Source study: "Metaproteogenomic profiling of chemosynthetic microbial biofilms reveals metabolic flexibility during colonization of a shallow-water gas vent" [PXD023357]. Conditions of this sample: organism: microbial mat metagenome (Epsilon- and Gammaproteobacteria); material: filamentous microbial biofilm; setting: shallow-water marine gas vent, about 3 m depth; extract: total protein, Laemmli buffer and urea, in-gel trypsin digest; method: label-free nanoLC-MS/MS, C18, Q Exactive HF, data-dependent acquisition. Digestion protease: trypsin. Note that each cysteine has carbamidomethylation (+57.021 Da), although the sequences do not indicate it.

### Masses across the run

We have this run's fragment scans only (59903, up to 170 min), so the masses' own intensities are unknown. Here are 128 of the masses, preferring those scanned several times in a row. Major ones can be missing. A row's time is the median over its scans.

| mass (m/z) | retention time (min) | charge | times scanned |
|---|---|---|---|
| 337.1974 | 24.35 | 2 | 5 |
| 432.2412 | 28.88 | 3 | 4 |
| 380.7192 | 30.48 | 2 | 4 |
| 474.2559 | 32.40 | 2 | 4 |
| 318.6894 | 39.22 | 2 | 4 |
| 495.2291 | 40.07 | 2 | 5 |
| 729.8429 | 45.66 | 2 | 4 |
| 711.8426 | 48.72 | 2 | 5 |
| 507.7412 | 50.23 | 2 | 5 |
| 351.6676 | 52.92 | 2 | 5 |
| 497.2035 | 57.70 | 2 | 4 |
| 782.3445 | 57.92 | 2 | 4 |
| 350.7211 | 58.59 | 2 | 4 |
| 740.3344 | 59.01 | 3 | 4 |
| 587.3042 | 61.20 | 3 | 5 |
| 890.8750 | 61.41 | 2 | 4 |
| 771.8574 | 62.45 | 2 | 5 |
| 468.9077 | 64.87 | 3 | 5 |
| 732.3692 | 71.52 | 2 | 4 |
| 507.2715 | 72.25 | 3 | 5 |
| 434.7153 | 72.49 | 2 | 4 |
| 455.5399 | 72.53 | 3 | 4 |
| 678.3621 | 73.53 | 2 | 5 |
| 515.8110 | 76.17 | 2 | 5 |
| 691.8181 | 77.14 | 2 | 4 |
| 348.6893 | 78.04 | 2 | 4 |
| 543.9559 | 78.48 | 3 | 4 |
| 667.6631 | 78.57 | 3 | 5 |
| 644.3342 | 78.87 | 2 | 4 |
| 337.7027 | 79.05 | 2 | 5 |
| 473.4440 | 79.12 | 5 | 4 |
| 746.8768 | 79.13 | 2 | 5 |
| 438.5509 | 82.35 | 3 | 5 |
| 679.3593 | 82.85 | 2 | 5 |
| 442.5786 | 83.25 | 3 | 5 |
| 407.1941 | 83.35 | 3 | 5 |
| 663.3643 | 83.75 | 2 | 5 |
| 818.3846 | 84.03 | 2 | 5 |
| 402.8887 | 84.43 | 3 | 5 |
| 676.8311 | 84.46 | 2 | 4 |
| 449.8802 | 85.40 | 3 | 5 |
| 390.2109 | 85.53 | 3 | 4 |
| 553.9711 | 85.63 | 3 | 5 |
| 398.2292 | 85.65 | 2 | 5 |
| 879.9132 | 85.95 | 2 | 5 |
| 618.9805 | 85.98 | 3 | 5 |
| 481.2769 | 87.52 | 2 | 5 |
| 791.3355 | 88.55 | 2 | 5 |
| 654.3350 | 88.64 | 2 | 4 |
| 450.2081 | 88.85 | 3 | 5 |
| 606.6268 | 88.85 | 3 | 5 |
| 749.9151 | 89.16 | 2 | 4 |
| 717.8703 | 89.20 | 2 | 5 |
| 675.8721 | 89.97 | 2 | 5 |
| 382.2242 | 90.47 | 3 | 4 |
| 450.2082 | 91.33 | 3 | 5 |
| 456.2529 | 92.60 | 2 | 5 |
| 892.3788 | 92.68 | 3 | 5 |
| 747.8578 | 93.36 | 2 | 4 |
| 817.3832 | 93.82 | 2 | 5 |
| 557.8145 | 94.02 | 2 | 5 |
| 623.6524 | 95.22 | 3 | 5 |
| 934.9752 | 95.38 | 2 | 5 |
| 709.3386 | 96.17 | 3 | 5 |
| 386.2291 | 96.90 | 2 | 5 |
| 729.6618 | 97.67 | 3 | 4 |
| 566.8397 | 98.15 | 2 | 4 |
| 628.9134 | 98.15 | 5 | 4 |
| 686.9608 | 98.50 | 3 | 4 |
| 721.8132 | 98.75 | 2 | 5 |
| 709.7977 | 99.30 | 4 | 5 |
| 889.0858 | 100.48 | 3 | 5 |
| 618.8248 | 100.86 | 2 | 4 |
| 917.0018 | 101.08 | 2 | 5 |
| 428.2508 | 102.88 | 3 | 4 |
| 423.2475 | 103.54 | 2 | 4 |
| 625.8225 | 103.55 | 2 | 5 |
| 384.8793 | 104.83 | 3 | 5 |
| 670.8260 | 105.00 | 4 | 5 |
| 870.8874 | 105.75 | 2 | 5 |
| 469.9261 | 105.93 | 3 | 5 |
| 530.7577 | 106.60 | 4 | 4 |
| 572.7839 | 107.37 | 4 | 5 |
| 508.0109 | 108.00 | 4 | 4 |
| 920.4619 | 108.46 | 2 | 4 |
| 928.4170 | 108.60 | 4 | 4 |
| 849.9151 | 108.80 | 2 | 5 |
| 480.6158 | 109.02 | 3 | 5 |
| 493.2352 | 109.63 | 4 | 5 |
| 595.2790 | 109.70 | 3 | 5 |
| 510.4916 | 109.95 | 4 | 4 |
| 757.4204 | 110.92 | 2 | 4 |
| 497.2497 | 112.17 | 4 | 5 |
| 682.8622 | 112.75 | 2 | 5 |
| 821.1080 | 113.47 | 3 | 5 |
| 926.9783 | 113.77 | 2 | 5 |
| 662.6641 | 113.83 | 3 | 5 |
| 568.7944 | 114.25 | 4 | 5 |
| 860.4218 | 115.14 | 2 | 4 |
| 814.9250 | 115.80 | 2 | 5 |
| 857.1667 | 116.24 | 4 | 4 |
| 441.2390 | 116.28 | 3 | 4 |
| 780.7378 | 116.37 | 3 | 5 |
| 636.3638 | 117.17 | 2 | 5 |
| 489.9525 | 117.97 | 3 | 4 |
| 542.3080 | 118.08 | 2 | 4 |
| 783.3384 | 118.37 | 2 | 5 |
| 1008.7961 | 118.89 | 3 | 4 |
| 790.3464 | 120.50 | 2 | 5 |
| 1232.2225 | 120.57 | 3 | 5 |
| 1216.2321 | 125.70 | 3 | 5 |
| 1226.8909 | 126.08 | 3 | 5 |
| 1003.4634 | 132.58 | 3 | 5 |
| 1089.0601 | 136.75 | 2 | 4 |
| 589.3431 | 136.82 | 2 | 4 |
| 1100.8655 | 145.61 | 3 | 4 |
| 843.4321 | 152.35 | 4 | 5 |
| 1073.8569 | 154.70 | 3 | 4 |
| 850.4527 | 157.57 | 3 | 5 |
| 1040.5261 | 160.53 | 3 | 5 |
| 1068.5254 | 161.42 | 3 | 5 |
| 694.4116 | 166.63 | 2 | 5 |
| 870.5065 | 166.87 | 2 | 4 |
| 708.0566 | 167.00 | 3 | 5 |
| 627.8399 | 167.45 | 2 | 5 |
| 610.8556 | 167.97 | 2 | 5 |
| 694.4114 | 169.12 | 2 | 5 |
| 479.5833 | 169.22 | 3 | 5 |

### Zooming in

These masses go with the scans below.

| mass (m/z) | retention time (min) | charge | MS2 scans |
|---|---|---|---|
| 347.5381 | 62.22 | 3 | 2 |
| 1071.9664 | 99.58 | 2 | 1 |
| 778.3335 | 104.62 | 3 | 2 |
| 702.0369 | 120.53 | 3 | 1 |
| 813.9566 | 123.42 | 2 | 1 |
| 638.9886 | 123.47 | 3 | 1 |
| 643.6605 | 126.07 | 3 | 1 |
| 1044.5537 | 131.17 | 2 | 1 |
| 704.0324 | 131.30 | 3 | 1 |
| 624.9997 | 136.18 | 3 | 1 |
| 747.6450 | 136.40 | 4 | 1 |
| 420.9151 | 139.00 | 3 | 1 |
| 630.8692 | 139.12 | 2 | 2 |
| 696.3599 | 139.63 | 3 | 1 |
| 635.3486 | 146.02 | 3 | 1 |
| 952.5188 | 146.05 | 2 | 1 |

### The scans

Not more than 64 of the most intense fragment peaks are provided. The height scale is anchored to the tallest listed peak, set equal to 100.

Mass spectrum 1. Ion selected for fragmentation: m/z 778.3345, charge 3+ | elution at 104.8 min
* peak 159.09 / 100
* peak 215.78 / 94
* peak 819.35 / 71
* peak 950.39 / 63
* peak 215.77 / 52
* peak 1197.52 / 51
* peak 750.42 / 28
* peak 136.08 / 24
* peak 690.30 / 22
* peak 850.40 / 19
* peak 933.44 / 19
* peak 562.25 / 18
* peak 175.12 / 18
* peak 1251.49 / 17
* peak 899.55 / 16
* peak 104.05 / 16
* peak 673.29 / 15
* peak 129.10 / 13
Ranking:
- IGEVHDGAATMDWMEQEQ[+0.9840]ER [high, 85%]
Peak annotations: 175.12 y1, 562.25 y4, 690.30 y5, 819.35 y6, 950.39 y7, 1251.49 y9, 850.40 b9, 1197.52 b12, 933.44 b10-H2O, 104.05 imm(M), 159.09 imm(W)

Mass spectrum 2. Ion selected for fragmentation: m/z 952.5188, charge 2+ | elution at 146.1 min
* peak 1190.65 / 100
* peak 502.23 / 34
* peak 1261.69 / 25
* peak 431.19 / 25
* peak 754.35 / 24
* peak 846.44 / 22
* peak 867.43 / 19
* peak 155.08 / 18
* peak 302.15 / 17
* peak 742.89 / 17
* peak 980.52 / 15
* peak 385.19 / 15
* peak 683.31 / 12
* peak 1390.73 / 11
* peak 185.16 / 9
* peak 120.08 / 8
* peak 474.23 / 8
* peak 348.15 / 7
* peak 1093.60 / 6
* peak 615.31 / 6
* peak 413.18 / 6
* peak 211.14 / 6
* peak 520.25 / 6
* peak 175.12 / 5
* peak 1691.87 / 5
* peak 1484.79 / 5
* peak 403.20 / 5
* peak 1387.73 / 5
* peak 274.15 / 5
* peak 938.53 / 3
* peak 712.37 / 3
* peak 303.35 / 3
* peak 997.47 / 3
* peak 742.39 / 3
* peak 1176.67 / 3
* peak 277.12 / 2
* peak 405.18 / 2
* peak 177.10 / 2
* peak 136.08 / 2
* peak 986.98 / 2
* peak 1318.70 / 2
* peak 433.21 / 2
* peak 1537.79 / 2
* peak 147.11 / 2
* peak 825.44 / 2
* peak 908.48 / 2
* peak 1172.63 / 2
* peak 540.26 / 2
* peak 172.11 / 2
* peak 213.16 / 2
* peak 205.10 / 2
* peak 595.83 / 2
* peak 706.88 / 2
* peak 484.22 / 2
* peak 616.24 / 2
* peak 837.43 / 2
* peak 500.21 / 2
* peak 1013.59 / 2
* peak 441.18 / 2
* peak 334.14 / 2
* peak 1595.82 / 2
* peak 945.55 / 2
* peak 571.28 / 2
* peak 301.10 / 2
Ranking:
- LVPGFEAPILLAYSGSNR [very high, 99%]
Peak annotations: 175.12 y1, 433.21 y4, 520.25 y5, 683.31 y6, 754.35 y7, 867.43 y8, 980.52 y9, 1093.60 y10, 1190.65 y11, 595.83 y11^2, 1261.69 y12, 1390.73 y13, 1537.79 y14, 1691.87 y16, 846.44 y16^2, 213.16 b2, 1172.63 y11-H2O, 837.43 y16-H2O^2, 185.16 a2, 155.08 int. PG, 177.10 int. GF-CO, 205.10 int. GF, 211.14 int. PI, 277.12 int. FE, 302.15 int. PGF, 334.14 int. GFE, 348.15 int. FEA, 405.18 int. GFEA, 431.19 int. PGFE, 502.23 int. PGFEA, 120.08 imm(F), 136.08 imm(Y)

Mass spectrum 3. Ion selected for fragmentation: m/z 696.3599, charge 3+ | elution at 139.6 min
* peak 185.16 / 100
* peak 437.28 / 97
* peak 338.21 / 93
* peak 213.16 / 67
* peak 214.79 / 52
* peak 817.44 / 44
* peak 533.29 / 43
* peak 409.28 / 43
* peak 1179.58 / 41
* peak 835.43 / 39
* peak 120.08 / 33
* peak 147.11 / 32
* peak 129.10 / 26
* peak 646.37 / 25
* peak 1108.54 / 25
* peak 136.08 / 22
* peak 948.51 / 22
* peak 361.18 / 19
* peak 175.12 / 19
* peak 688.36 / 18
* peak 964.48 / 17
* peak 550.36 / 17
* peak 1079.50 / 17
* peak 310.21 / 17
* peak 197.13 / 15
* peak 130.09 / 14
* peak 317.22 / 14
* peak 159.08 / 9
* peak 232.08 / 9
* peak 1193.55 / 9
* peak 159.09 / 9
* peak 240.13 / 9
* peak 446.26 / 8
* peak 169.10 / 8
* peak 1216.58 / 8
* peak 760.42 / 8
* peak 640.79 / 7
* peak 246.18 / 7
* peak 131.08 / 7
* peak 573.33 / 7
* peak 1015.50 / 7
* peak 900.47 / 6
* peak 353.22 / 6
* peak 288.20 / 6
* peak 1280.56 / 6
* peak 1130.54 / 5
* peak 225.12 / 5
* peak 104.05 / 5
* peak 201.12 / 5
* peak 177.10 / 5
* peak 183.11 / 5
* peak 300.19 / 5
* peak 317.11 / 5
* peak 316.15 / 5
Ranking:
- [-17.0265]-QIIVIVSASNDM[+15.9949]GNISEAVK [very high, 99%]
Peak annotations: 147.11 y1, 246.18 y2, 317.22 y3, 446.26 y4, 533.29 y5, 646.37 y6, 760.42 y7, 817.44 y8, 964.48 y9, 1079.50 y10, 1193.55 y11, 1280.56 y12, 640.79 y12^2, 225.12 b2, 338.21 b3, 437.28 b4, 550.36 b5, 129.10 y1-H2O, 130.09 y1-NH3, 300.19 y3-NH3, 900.47 y9-CH4SO, 1015.50 y10-CH4SO, 1216.58 y12-CH4SO, 197.13 a2, 310.21 a3, 409.28 a4, 131.08 int. SA-CO, 159.08 int. SA, 183.11 int. IS-H2O, 185.16 int. IV-CO, 201.12 int. IS, 213.16 int. IV, 317.11 int. SND, 104.05 imm(M)

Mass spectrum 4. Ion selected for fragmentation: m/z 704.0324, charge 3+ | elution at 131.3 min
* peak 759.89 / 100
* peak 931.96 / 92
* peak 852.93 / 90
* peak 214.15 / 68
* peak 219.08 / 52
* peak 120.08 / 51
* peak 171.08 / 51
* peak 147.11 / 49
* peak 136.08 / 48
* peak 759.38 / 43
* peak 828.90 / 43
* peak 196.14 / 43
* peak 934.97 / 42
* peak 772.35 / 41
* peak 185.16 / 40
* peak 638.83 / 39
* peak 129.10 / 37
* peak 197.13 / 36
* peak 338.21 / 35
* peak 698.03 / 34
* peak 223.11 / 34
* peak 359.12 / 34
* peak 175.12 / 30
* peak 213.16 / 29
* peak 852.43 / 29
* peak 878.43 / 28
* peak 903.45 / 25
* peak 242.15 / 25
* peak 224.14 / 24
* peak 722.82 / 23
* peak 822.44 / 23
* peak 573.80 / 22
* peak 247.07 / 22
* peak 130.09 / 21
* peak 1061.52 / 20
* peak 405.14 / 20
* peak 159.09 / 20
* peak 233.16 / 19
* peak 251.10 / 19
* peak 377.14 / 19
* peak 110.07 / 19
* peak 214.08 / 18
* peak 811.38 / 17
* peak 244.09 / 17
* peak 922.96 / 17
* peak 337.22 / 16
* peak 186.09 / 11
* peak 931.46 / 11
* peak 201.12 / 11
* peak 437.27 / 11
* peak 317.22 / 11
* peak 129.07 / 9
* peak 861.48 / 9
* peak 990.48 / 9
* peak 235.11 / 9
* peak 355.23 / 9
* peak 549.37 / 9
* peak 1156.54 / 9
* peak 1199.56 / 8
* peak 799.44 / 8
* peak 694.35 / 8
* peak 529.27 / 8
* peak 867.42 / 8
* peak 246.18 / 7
Ranking:
- QIIVIVSASNDMGNISEAVK plus a sodium ion in place of a proton (+21.982 Da), site not determined [low, 40%]
Peak annotations: 147.11 y1, 246.18 y2, 317.22 y3, 722.82 y14^2, 772.35 y15^2, 828.90 y16^2, 878.43 y17^2, 934.97 y18^2, 242.15 b2, 355.23 b3, 129.10 y1-H2O, 130.09 y1-NH3, 931.46 y9-NH3, 224.14 b2-H2O, 337.22 b3-H2O, 338.21 b3-NH3, 437.27 b4-NH3, 549.37 b5-H2O, 214.15 a2, 698.03 precursor-H2O^3

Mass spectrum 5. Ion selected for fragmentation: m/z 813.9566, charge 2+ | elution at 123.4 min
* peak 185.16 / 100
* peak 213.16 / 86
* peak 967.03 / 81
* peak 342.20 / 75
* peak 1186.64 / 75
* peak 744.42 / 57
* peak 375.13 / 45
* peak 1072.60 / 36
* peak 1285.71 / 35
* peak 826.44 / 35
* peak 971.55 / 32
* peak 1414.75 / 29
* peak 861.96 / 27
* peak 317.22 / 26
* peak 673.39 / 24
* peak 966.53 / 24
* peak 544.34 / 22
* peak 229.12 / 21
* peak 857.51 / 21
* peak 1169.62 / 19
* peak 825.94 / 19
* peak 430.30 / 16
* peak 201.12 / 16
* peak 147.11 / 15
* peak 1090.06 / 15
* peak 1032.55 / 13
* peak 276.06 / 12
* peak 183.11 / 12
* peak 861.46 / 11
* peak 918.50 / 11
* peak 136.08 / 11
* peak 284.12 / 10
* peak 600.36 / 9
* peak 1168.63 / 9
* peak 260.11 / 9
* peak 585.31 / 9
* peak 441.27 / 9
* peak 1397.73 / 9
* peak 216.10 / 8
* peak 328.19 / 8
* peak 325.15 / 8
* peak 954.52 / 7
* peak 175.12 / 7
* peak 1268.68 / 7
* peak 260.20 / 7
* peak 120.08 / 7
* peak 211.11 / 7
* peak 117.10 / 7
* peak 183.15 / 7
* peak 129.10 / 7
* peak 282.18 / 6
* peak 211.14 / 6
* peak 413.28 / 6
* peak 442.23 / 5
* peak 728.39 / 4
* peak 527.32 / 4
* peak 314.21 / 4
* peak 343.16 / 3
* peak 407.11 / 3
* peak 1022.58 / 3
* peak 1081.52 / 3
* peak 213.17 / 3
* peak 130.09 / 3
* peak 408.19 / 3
Ranking:
- IVEVNTNLAENIGIK [very high, 99%]
Peak annotations: 147.11 y1, 260.20 y2, 317.22 y3, 430.30 y4, 544.34 y5, 673.39 y6, 744.42 y7, 857.51 y8, 971.55 y9, 1072.60 y10, 1186.64 y11, 1285.71 y12, 1414.75 y13, 213.16 b2, 342.20 b3, 441.27 b4, 954.52 b9, 129.10 y1-H2O, 130.09 y1-NH3, 413.28 y4-NH3, 527.32 y5-NH3, 1168.63 y11-H2O, 1169.62 y11-NH3, 585.31 y11-NH3^2, 1268.68 y12-NH3, 1397.73 y13-NH3, 185.16 a2, 314.21 a3, 201.12 int. VE-CO, 211.11 int. VE-H2O, 216.10 int. NT, 229.12 int. VE, 325.15 int. EVN-H2O, 328.19 int. VEV, 343.16 int. EVN, 442.23 int. VEVN

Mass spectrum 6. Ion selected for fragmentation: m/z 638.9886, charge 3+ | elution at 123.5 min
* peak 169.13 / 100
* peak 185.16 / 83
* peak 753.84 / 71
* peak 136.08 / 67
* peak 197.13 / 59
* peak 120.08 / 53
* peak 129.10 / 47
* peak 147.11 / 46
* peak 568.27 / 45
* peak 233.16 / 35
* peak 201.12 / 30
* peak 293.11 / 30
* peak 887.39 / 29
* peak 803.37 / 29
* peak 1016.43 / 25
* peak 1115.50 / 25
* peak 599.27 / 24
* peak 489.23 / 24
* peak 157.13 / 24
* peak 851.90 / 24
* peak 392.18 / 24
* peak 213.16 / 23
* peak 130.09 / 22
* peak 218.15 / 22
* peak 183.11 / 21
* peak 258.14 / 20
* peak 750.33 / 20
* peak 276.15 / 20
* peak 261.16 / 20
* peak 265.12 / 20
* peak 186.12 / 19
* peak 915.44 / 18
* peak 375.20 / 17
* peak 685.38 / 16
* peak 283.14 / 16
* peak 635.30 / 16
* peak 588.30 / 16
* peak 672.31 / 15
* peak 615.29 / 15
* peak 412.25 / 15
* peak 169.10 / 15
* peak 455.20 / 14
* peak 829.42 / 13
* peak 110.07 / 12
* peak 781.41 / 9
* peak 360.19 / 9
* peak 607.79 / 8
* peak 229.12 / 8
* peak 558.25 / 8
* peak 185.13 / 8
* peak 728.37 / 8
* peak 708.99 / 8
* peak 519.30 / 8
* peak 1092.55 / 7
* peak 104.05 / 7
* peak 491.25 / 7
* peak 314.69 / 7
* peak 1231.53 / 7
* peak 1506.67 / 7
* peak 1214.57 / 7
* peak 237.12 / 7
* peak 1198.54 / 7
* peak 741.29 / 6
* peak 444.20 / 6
Ranking:
- LVPVYEVVEHDEMVEK [very high, 99%]
Peak annotations: 147.11 y1, 276.15 y2, 635.30 y5, 750.33 y6, 887.39 y7, 444.20 y7^2, 1016.43 y8, 1115.50 y9, 558.25 y9^2, 1214.57 y10, 607.79 y10^2, 672.31 y11^2, 1506.67 y12, 753.84 y12^2, 803.37 y13^2, 851.90 y14^2, 568.27 y14^3, 213.16 b2, 129.10 y1-H2O, 130.09 y1-NH3, 258.14 y2-H2O, 489.23 y4-NH3, 599.27 y10-NH3^2, 185.16 a2, 169.13 int. VP-CO, 197.13 int. VP, 201.12 int. EV-CO, 229.12 int. EV, 265.12 int. YE-CO, 293.11 int. YE, 360.19 int. PVY, 392.18 int. VYE, 491.25 int. VYEV, 588.30 int. PVYEV, 104.05 imm(M), 110.07 imm(H), 136.08 imm(Y)

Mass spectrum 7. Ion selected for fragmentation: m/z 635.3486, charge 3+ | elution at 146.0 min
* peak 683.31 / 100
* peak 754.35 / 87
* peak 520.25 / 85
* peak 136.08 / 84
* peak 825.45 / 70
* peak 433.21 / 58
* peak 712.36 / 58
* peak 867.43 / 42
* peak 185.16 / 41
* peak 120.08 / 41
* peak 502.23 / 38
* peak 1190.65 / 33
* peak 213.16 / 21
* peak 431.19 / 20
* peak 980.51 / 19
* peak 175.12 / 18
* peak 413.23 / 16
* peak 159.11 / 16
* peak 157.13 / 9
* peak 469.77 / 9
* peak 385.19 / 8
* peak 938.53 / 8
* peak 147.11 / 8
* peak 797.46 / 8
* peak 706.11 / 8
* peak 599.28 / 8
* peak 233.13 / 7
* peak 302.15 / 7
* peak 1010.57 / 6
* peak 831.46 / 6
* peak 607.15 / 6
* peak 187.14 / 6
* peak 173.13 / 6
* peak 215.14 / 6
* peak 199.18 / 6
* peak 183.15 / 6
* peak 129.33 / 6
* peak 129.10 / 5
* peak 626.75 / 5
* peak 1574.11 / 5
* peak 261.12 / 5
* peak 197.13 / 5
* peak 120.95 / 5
Same neutral mass as scan 2, at another charge and at about the same time. Shared peaks include that scan's y1, y4, y5, y6, y7, y8, y9 and y11.
Ranking:
- LVPGFEAPILLAYSGSNR [very high, 99%]
Peak annotations: 175.12 y1, 433.21 y4, 520.25 y5, 683.31 y6, 754.35 y7, 867.43 y8, 980.51 y9, 1190.65 y11, 213.16 b2, 185.16 a2, 197.13 int. VP, 302.15 int. PGF, 431.19 int. PGFE, 502.23 int. PGFEA, 599.28 int. PGFEAP, 120.08 imm(F), 136.08 imm(Y)

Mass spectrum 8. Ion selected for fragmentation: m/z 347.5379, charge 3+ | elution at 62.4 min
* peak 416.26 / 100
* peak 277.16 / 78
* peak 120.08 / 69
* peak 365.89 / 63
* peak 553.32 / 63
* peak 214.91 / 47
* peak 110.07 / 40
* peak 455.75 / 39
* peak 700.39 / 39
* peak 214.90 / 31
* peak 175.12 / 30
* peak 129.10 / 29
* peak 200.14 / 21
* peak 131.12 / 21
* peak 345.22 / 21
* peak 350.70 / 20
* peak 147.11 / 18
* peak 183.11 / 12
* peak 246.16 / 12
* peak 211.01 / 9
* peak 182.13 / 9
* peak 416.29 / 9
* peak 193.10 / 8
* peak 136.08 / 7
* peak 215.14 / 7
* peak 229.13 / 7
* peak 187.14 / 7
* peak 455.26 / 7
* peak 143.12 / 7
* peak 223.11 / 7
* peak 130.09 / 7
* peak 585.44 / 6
Ranking:
- LQVFHAVAR [very high, 99%]
Peak annotations: 175.12 y1, 246.16 y2, 345.22 y3, 416.26 y4, 553.32 y5, 277.16 y5^2, 700.39 y6, 350.70 y6^2, 229.13 y2-NH3, 455.75 y8-NH3^2, 110.07 imm(H), 120.08 imm(F)

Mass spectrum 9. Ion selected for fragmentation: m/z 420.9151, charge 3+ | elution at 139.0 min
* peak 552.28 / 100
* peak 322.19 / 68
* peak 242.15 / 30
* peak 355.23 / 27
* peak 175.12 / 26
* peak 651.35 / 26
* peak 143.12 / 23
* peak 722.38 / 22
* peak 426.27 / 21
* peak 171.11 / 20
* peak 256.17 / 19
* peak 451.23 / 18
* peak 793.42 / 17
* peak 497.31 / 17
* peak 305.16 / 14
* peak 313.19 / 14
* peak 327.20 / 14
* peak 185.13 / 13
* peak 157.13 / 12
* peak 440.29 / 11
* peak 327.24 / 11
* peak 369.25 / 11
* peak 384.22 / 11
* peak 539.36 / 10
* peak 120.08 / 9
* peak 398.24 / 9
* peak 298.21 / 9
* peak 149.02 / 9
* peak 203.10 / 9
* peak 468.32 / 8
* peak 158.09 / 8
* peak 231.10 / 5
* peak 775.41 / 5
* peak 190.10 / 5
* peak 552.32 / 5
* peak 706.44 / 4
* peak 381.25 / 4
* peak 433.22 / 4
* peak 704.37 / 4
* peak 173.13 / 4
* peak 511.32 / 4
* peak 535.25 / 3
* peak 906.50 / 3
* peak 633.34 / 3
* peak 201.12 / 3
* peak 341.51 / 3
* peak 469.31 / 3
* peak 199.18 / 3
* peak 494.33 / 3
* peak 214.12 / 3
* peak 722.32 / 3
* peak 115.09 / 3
Ranking:
- VAAIIAAVTEFR [very high, 99%]
Peak annotations: 175.12 y1, 322.19 y2, 451.23 y3, 552.28 y4, 651.35 y5, 722.38 y6, 793.42 y7, 906.50 y8, 171.11 b2, 242.15 b3, 355.23 b4, 468.32 b5, 539.36 b6, 158.09 y1-NH3, 305.16 y2-NH3, 433.22 y3-H2O, 535.25 y4-NH3, 633.34 y5-H2O, 704.37 y6-H2O, 775.41 y7-H2O, 143.12 a2, 327.24 a4, 157.13 int. AI-CO, 173.13 int. VT-CO, 185.13 int. AI, 201.12 int. VT, 203.10 int. TE-CO, 231.10 int. TE, 256.17 int. AAI, 298.21 int. AII, 369.25 int. AAII, 120.08 imm(F)

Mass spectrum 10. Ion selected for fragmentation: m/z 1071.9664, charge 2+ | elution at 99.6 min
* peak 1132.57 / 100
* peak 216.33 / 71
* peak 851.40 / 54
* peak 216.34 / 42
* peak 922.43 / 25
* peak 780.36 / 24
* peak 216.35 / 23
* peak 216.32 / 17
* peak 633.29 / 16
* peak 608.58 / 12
Ranking:
- ETTGSM[+15.9949]GDDTPIAAFSNEQR [low, 45%]
- ETTGSM[+15.9949]GDDTPLAAFSNEQR [low, 45%]
The sequence fits with Ile and with Leu.
Peak annotations for the first candidate: 633.29 y5, 780.36 y6, 851.40 y7, 922.43 y8, 1132.57 y10

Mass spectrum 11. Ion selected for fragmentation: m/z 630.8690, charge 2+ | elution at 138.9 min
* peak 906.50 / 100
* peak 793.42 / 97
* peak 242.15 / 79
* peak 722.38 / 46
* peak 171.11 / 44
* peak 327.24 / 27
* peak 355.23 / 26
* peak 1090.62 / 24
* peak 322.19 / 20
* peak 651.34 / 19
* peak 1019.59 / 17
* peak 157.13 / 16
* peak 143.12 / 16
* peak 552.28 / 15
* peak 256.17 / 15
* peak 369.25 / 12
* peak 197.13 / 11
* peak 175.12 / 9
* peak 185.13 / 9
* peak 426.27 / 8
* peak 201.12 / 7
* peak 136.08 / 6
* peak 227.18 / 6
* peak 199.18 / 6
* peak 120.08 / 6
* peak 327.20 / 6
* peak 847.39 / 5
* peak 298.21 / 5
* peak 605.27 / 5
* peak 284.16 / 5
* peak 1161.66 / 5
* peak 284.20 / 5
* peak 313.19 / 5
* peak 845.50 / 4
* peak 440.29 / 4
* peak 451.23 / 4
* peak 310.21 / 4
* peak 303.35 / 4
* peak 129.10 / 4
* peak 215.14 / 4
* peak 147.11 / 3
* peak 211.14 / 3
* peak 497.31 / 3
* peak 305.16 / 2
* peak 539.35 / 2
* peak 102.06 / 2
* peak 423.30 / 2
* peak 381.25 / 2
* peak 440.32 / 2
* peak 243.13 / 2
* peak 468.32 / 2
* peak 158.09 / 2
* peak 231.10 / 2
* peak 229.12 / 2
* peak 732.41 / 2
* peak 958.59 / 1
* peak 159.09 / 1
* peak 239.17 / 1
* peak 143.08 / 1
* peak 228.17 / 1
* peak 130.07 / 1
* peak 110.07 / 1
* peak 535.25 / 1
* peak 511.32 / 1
Same neutral mass as scan 9, at another charge and at about the same time. The peaks in common include scan 9's y1, y2, y3, y4, y5, y6, y7 and y8.
Ranking:
- VAAIIAAVTEFR [very high, 99%]
Peak annotations: 175.12 y1, 322.19 y2, 451.23 y3, 552.28 y4, 651.34 y5, 722.38 y6, 793.42 y7, 906.50 y8, 1019.59 y9, 1090.62 y10, 1161.66 y11, 171.11 b2, 242.15 b3, 355.23 b4, 468.32 b5, 539.35 b6, 158.09 y1-NH3, 305.16 y2-NH3, 535.25 y4-NH3, 143.12 a2, 327.24 a4, 440.32 a5, 143.08 int. AA, 157.13 int. AI-CO, 185.13 int. AI, 199.18 int. II-CO, 201.12 int. VT, 227.18 int. II, 231.10 int. TE, 256.17 int. AAI, 298.21 int. AII, 369.25 int. AAII, 102.06 imm(E), 120.08 imm(F)

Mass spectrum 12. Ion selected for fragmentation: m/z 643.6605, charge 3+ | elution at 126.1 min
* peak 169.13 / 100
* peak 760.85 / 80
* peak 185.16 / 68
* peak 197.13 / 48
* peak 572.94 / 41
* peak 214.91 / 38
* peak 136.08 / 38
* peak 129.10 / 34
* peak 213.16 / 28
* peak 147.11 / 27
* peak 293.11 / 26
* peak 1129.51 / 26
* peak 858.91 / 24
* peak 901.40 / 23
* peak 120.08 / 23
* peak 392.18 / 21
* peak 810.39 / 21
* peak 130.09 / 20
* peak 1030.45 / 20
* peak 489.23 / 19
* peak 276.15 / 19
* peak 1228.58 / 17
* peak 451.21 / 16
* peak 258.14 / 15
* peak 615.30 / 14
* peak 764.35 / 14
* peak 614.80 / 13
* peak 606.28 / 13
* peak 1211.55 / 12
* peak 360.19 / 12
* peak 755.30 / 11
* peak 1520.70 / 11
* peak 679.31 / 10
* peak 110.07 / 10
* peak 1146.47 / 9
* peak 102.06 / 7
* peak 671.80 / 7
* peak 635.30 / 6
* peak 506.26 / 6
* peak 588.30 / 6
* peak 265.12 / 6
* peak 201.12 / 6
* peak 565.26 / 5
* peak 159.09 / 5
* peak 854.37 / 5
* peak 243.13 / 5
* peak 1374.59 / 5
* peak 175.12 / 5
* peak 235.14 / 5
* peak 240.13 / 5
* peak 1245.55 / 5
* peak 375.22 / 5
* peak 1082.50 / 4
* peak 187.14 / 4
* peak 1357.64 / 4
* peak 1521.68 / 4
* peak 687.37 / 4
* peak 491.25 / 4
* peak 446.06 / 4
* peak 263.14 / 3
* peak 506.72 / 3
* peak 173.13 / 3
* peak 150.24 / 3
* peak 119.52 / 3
Ranking: none found

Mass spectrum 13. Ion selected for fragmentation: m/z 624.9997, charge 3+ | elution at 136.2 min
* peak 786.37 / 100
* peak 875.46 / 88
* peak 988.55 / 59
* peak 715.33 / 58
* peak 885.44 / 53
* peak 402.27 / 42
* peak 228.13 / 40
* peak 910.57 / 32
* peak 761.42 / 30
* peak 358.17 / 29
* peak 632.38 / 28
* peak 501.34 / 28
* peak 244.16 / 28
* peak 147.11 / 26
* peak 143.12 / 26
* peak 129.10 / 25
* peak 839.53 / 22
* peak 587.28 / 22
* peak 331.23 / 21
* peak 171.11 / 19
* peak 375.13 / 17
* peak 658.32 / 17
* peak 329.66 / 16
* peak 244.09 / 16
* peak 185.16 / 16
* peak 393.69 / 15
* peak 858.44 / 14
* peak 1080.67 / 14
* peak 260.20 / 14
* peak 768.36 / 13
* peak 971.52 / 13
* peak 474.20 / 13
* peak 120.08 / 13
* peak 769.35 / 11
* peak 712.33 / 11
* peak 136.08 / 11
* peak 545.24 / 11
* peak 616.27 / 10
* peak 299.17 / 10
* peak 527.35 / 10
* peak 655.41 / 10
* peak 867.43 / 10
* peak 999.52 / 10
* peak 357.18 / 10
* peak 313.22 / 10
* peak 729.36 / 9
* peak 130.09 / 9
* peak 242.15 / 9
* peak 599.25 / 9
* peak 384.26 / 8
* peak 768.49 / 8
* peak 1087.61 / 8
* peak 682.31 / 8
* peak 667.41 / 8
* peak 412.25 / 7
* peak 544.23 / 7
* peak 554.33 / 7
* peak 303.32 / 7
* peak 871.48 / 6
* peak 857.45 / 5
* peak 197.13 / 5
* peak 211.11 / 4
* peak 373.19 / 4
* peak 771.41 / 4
Ranking:
- NKDTGAAGAVLNEMVAAIK [very high, 99%]
Peak annotations: 147.11 y1, 260.20 y2, 331.23 y3, 402.27 y4, 501.34 y5, 632.38 y6, 761.42 y7, 875.46 y8, 988.55 y9, 1087.61 y10, 358.17 b3, 587.28 b6, 658.32 b7, 329.66 b7^2, 715.33 b8, 786.37 b9, 393.69 b9^2, 885.44 b10, 129.10 y1-H2O, 130.09 y1-NH3, 313.22 y3-H2O, 384.26 y4-H2O, 857.45 y8-H2O, 858.44 y8-NH3, 971.52 y9-NH3, 768.36 b9-H2O, 769.35 b9-NH3, 867.43 b10-H2O, 143.12 int. AV-CO, 171.11 int. AV, 228.13 int. LN, 242.15 int. VAA, 244.09 int. NE, 299.17 int. AGAV, 357.18 int. LNE, 373.19 int. MVAA, 375.13 int. NEM, 474.20 int. NEMV

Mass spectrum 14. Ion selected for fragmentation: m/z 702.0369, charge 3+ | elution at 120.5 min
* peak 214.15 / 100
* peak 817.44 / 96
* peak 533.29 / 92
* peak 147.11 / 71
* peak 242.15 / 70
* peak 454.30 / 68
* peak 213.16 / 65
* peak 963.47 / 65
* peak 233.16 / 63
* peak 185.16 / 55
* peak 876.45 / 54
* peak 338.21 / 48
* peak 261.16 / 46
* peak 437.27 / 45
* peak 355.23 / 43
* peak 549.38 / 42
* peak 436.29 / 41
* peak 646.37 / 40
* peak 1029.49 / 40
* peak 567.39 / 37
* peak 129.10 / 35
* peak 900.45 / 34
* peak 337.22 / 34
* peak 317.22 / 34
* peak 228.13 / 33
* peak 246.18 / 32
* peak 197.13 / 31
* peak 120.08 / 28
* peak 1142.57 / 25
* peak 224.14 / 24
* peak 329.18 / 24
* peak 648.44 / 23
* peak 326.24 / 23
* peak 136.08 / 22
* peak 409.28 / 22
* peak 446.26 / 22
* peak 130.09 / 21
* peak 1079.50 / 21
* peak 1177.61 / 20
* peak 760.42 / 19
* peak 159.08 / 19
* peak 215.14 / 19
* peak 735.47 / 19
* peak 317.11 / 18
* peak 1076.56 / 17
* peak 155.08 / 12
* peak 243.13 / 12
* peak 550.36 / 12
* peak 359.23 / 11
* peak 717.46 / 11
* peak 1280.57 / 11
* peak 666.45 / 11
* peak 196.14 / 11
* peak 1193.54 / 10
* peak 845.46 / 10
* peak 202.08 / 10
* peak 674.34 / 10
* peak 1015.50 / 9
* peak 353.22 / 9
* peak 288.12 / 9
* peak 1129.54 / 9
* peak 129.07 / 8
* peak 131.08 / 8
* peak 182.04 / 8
Against scan 3, this peptide measures about 17.03 Da heavier. Recurring here: scan 3's y4, y5, y6, y7, y8, y10, y11 and y12. Moved by the same mass: that scan's b2 to 242.15, b3 to 355.23, b4 to 454.30, b5 to 567.39.
Ranking:
- QIIVIVSASNDM[+15.9949]GNISEAVK [very high, 99%]
Peak annotations: 147.11 y1, 246.18 y2, 317.22 y3, 446.26 y4, 533.29 y5, 646.37 y6, 760.42 y7, 817.44 y8, 1079.50 y10, 1193.54 y11, 1280.57 y12, 242.15 b2, 355.23 b3, 454.30 b4, 567.39 b5, 666.45 b6, 129.10 y1-H2O, 130.09 y1-NH3, 1015.50 y10-CH4SO, 1129.54 y11-CH4SO, 224.14 b2-H2O, 337.22 b3-H2O, 338.21 b3-NH3, 436.29 b4-H2O, 437.27 b4-NH3, 549.38 b5-H2O, 550.36 b5-NH3, 648.44 b6-H2O, 735.47 b7-H2O, 214.15 a2, 131.08 int. SA-CO, 159.08 int. SA, 185.16 int. IV-CO, 202.08 int. SN, 213.16 int. IV, 228.13 int. NI, 288.12 int. SEA, 317.11 int. SND, 326.24 int. IIV

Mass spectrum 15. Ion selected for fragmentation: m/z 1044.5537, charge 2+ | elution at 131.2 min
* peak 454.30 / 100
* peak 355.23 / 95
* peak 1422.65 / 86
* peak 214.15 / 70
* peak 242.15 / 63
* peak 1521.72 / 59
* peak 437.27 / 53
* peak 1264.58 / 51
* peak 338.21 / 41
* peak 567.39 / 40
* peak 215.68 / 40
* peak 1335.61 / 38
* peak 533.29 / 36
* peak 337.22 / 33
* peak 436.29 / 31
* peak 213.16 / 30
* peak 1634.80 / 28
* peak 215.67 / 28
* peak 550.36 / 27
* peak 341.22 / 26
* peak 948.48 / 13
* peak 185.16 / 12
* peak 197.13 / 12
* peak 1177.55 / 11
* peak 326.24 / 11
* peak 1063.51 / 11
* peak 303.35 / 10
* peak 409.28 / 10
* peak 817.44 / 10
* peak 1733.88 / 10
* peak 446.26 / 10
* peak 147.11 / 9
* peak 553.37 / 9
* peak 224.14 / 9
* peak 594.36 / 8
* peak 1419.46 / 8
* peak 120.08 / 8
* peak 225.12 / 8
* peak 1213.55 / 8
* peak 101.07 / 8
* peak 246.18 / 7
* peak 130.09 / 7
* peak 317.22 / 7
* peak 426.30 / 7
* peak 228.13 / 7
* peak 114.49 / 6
Against scan 14, this peptide measures about 16.00 Da lighter. Shared peaks include scan 14's b4, b5, y1, y2, y3, y4, y5 and y8. Shifted by that mass: scan 14's y10 to 1063.51, y11 to 1177.55, y12 to 1264.58.
Ranking:
- QIIVIVSASNDMGNISEAVK [very high, 99%]
Peak annotations: 147.11 y1, 246.18 y2, 317.22 y3, 446.26 y4, 533.29 y5, 817.44 y8, 948.48 y9, 1063.51 y10, 1177.55 y11, 1264.58 y12, 1335.61 y13, 1422.65 y14, 1521.72 y15, 1634.80 y16, 1733.88 y17, 242.15 b2, 355.23 b3, 454.30 b4, 567.39 b5, 130.09 y1-NH3, 224.14 b2-H2O, 225.12 b2-NH3, 337.22 b3-H2O, 338.21 b3-NH3, 436.29 b4-H2O, 437.27 b4-NH3, 550.36 b5-NH3, 101.07 a1, 214.15 a2, 426.30 a4, 185.16 int. IV-CO, 213.16 int. IV, 228.13 int. NI, 326.24 int. IIV

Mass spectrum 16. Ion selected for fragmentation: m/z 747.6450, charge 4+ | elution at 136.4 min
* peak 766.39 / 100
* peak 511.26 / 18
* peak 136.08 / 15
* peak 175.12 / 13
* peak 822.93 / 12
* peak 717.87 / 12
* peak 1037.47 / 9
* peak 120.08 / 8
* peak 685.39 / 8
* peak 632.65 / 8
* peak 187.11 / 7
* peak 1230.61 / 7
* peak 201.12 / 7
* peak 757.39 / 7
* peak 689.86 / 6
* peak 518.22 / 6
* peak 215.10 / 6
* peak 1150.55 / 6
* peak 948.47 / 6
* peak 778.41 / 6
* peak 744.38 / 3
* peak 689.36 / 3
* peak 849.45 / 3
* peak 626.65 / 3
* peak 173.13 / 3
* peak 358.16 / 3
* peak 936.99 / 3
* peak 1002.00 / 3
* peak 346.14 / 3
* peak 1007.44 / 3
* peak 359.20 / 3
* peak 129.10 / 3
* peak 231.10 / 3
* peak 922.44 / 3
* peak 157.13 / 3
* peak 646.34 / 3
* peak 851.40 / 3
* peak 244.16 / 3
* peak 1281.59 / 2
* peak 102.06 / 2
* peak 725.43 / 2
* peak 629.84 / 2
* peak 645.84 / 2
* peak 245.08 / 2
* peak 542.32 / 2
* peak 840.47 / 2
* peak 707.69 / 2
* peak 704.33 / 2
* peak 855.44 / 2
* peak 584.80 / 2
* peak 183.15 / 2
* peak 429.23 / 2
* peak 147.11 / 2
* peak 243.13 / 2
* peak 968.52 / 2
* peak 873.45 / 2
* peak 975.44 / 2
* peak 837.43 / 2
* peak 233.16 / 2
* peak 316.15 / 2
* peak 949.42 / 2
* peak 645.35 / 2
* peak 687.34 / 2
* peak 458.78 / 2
Ranking:
- VSLEIETTIEDILPGSGTSADRPTTTKR [high, 90%]
Peak annotations: 175.12 y1, 645.84 y12^2, 689.36 y13^2, 717.87 y14^2, 766.39 y15^2, 511.26 y15^3, 822.93 y16^2, 936.99 y18^2, 187.11 b2, 429.23 b4, 542.32 b5, 873.45 b8, 1230.61 b11, 757.39 y15-H2O^2, 855.44 b8-H2O, 968.52 b9-H2O, 173.13 int. SL-CO, 201.12 int. SL, 231.10 int. ET, 243.13 int. LE, 245.08 int. ED, 358.16 int. IED, 102.06 imm(E), 646.34 y12^2 isotope

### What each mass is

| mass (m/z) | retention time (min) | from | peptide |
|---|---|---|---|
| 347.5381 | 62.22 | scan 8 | LQVFHAVAR |
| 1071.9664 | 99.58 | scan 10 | ETTGSM[+15.9949]GDDTPIAAFSNEQR (I or L uncertain) |
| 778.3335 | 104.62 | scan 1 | IGEVHDGAATMDWMEQEQ[+0.9840]ER |
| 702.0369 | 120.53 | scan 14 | QIIVIVSASNDM[+15.9949]GNISEAVK |
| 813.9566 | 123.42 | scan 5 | IVEVNTNLAENIGIK |
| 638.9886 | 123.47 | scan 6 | LVPVYEVVEHDEMVEK |
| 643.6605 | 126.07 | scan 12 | no label |
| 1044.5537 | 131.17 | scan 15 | QIIVIVSASNDMGNISEAVK |
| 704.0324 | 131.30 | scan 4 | QIIVIVSASNDMGNISEAVK and a sodium ion in place of a proton (+21.982 Da), position not fixed by the fragments (only a guess) |
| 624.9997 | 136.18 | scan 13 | NKDTGAAGAVLNEMVAAIK |
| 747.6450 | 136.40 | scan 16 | VSLEIETTIEDILPGSGTSADRPTTTKR |
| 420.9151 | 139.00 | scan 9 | VAAIIAAVTEFR |
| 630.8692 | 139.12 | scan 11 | VAAIIAAVTEFR |
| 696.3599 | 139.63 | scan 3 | [-17.0265]-QIIVIVSASNDM[+15.9949]GNISEAVK |
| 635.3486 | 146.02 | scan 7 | LVPGFEAPILLAYSGSNR |
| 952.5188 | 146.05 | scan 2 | LVPGFEAPILLAYSGSNR |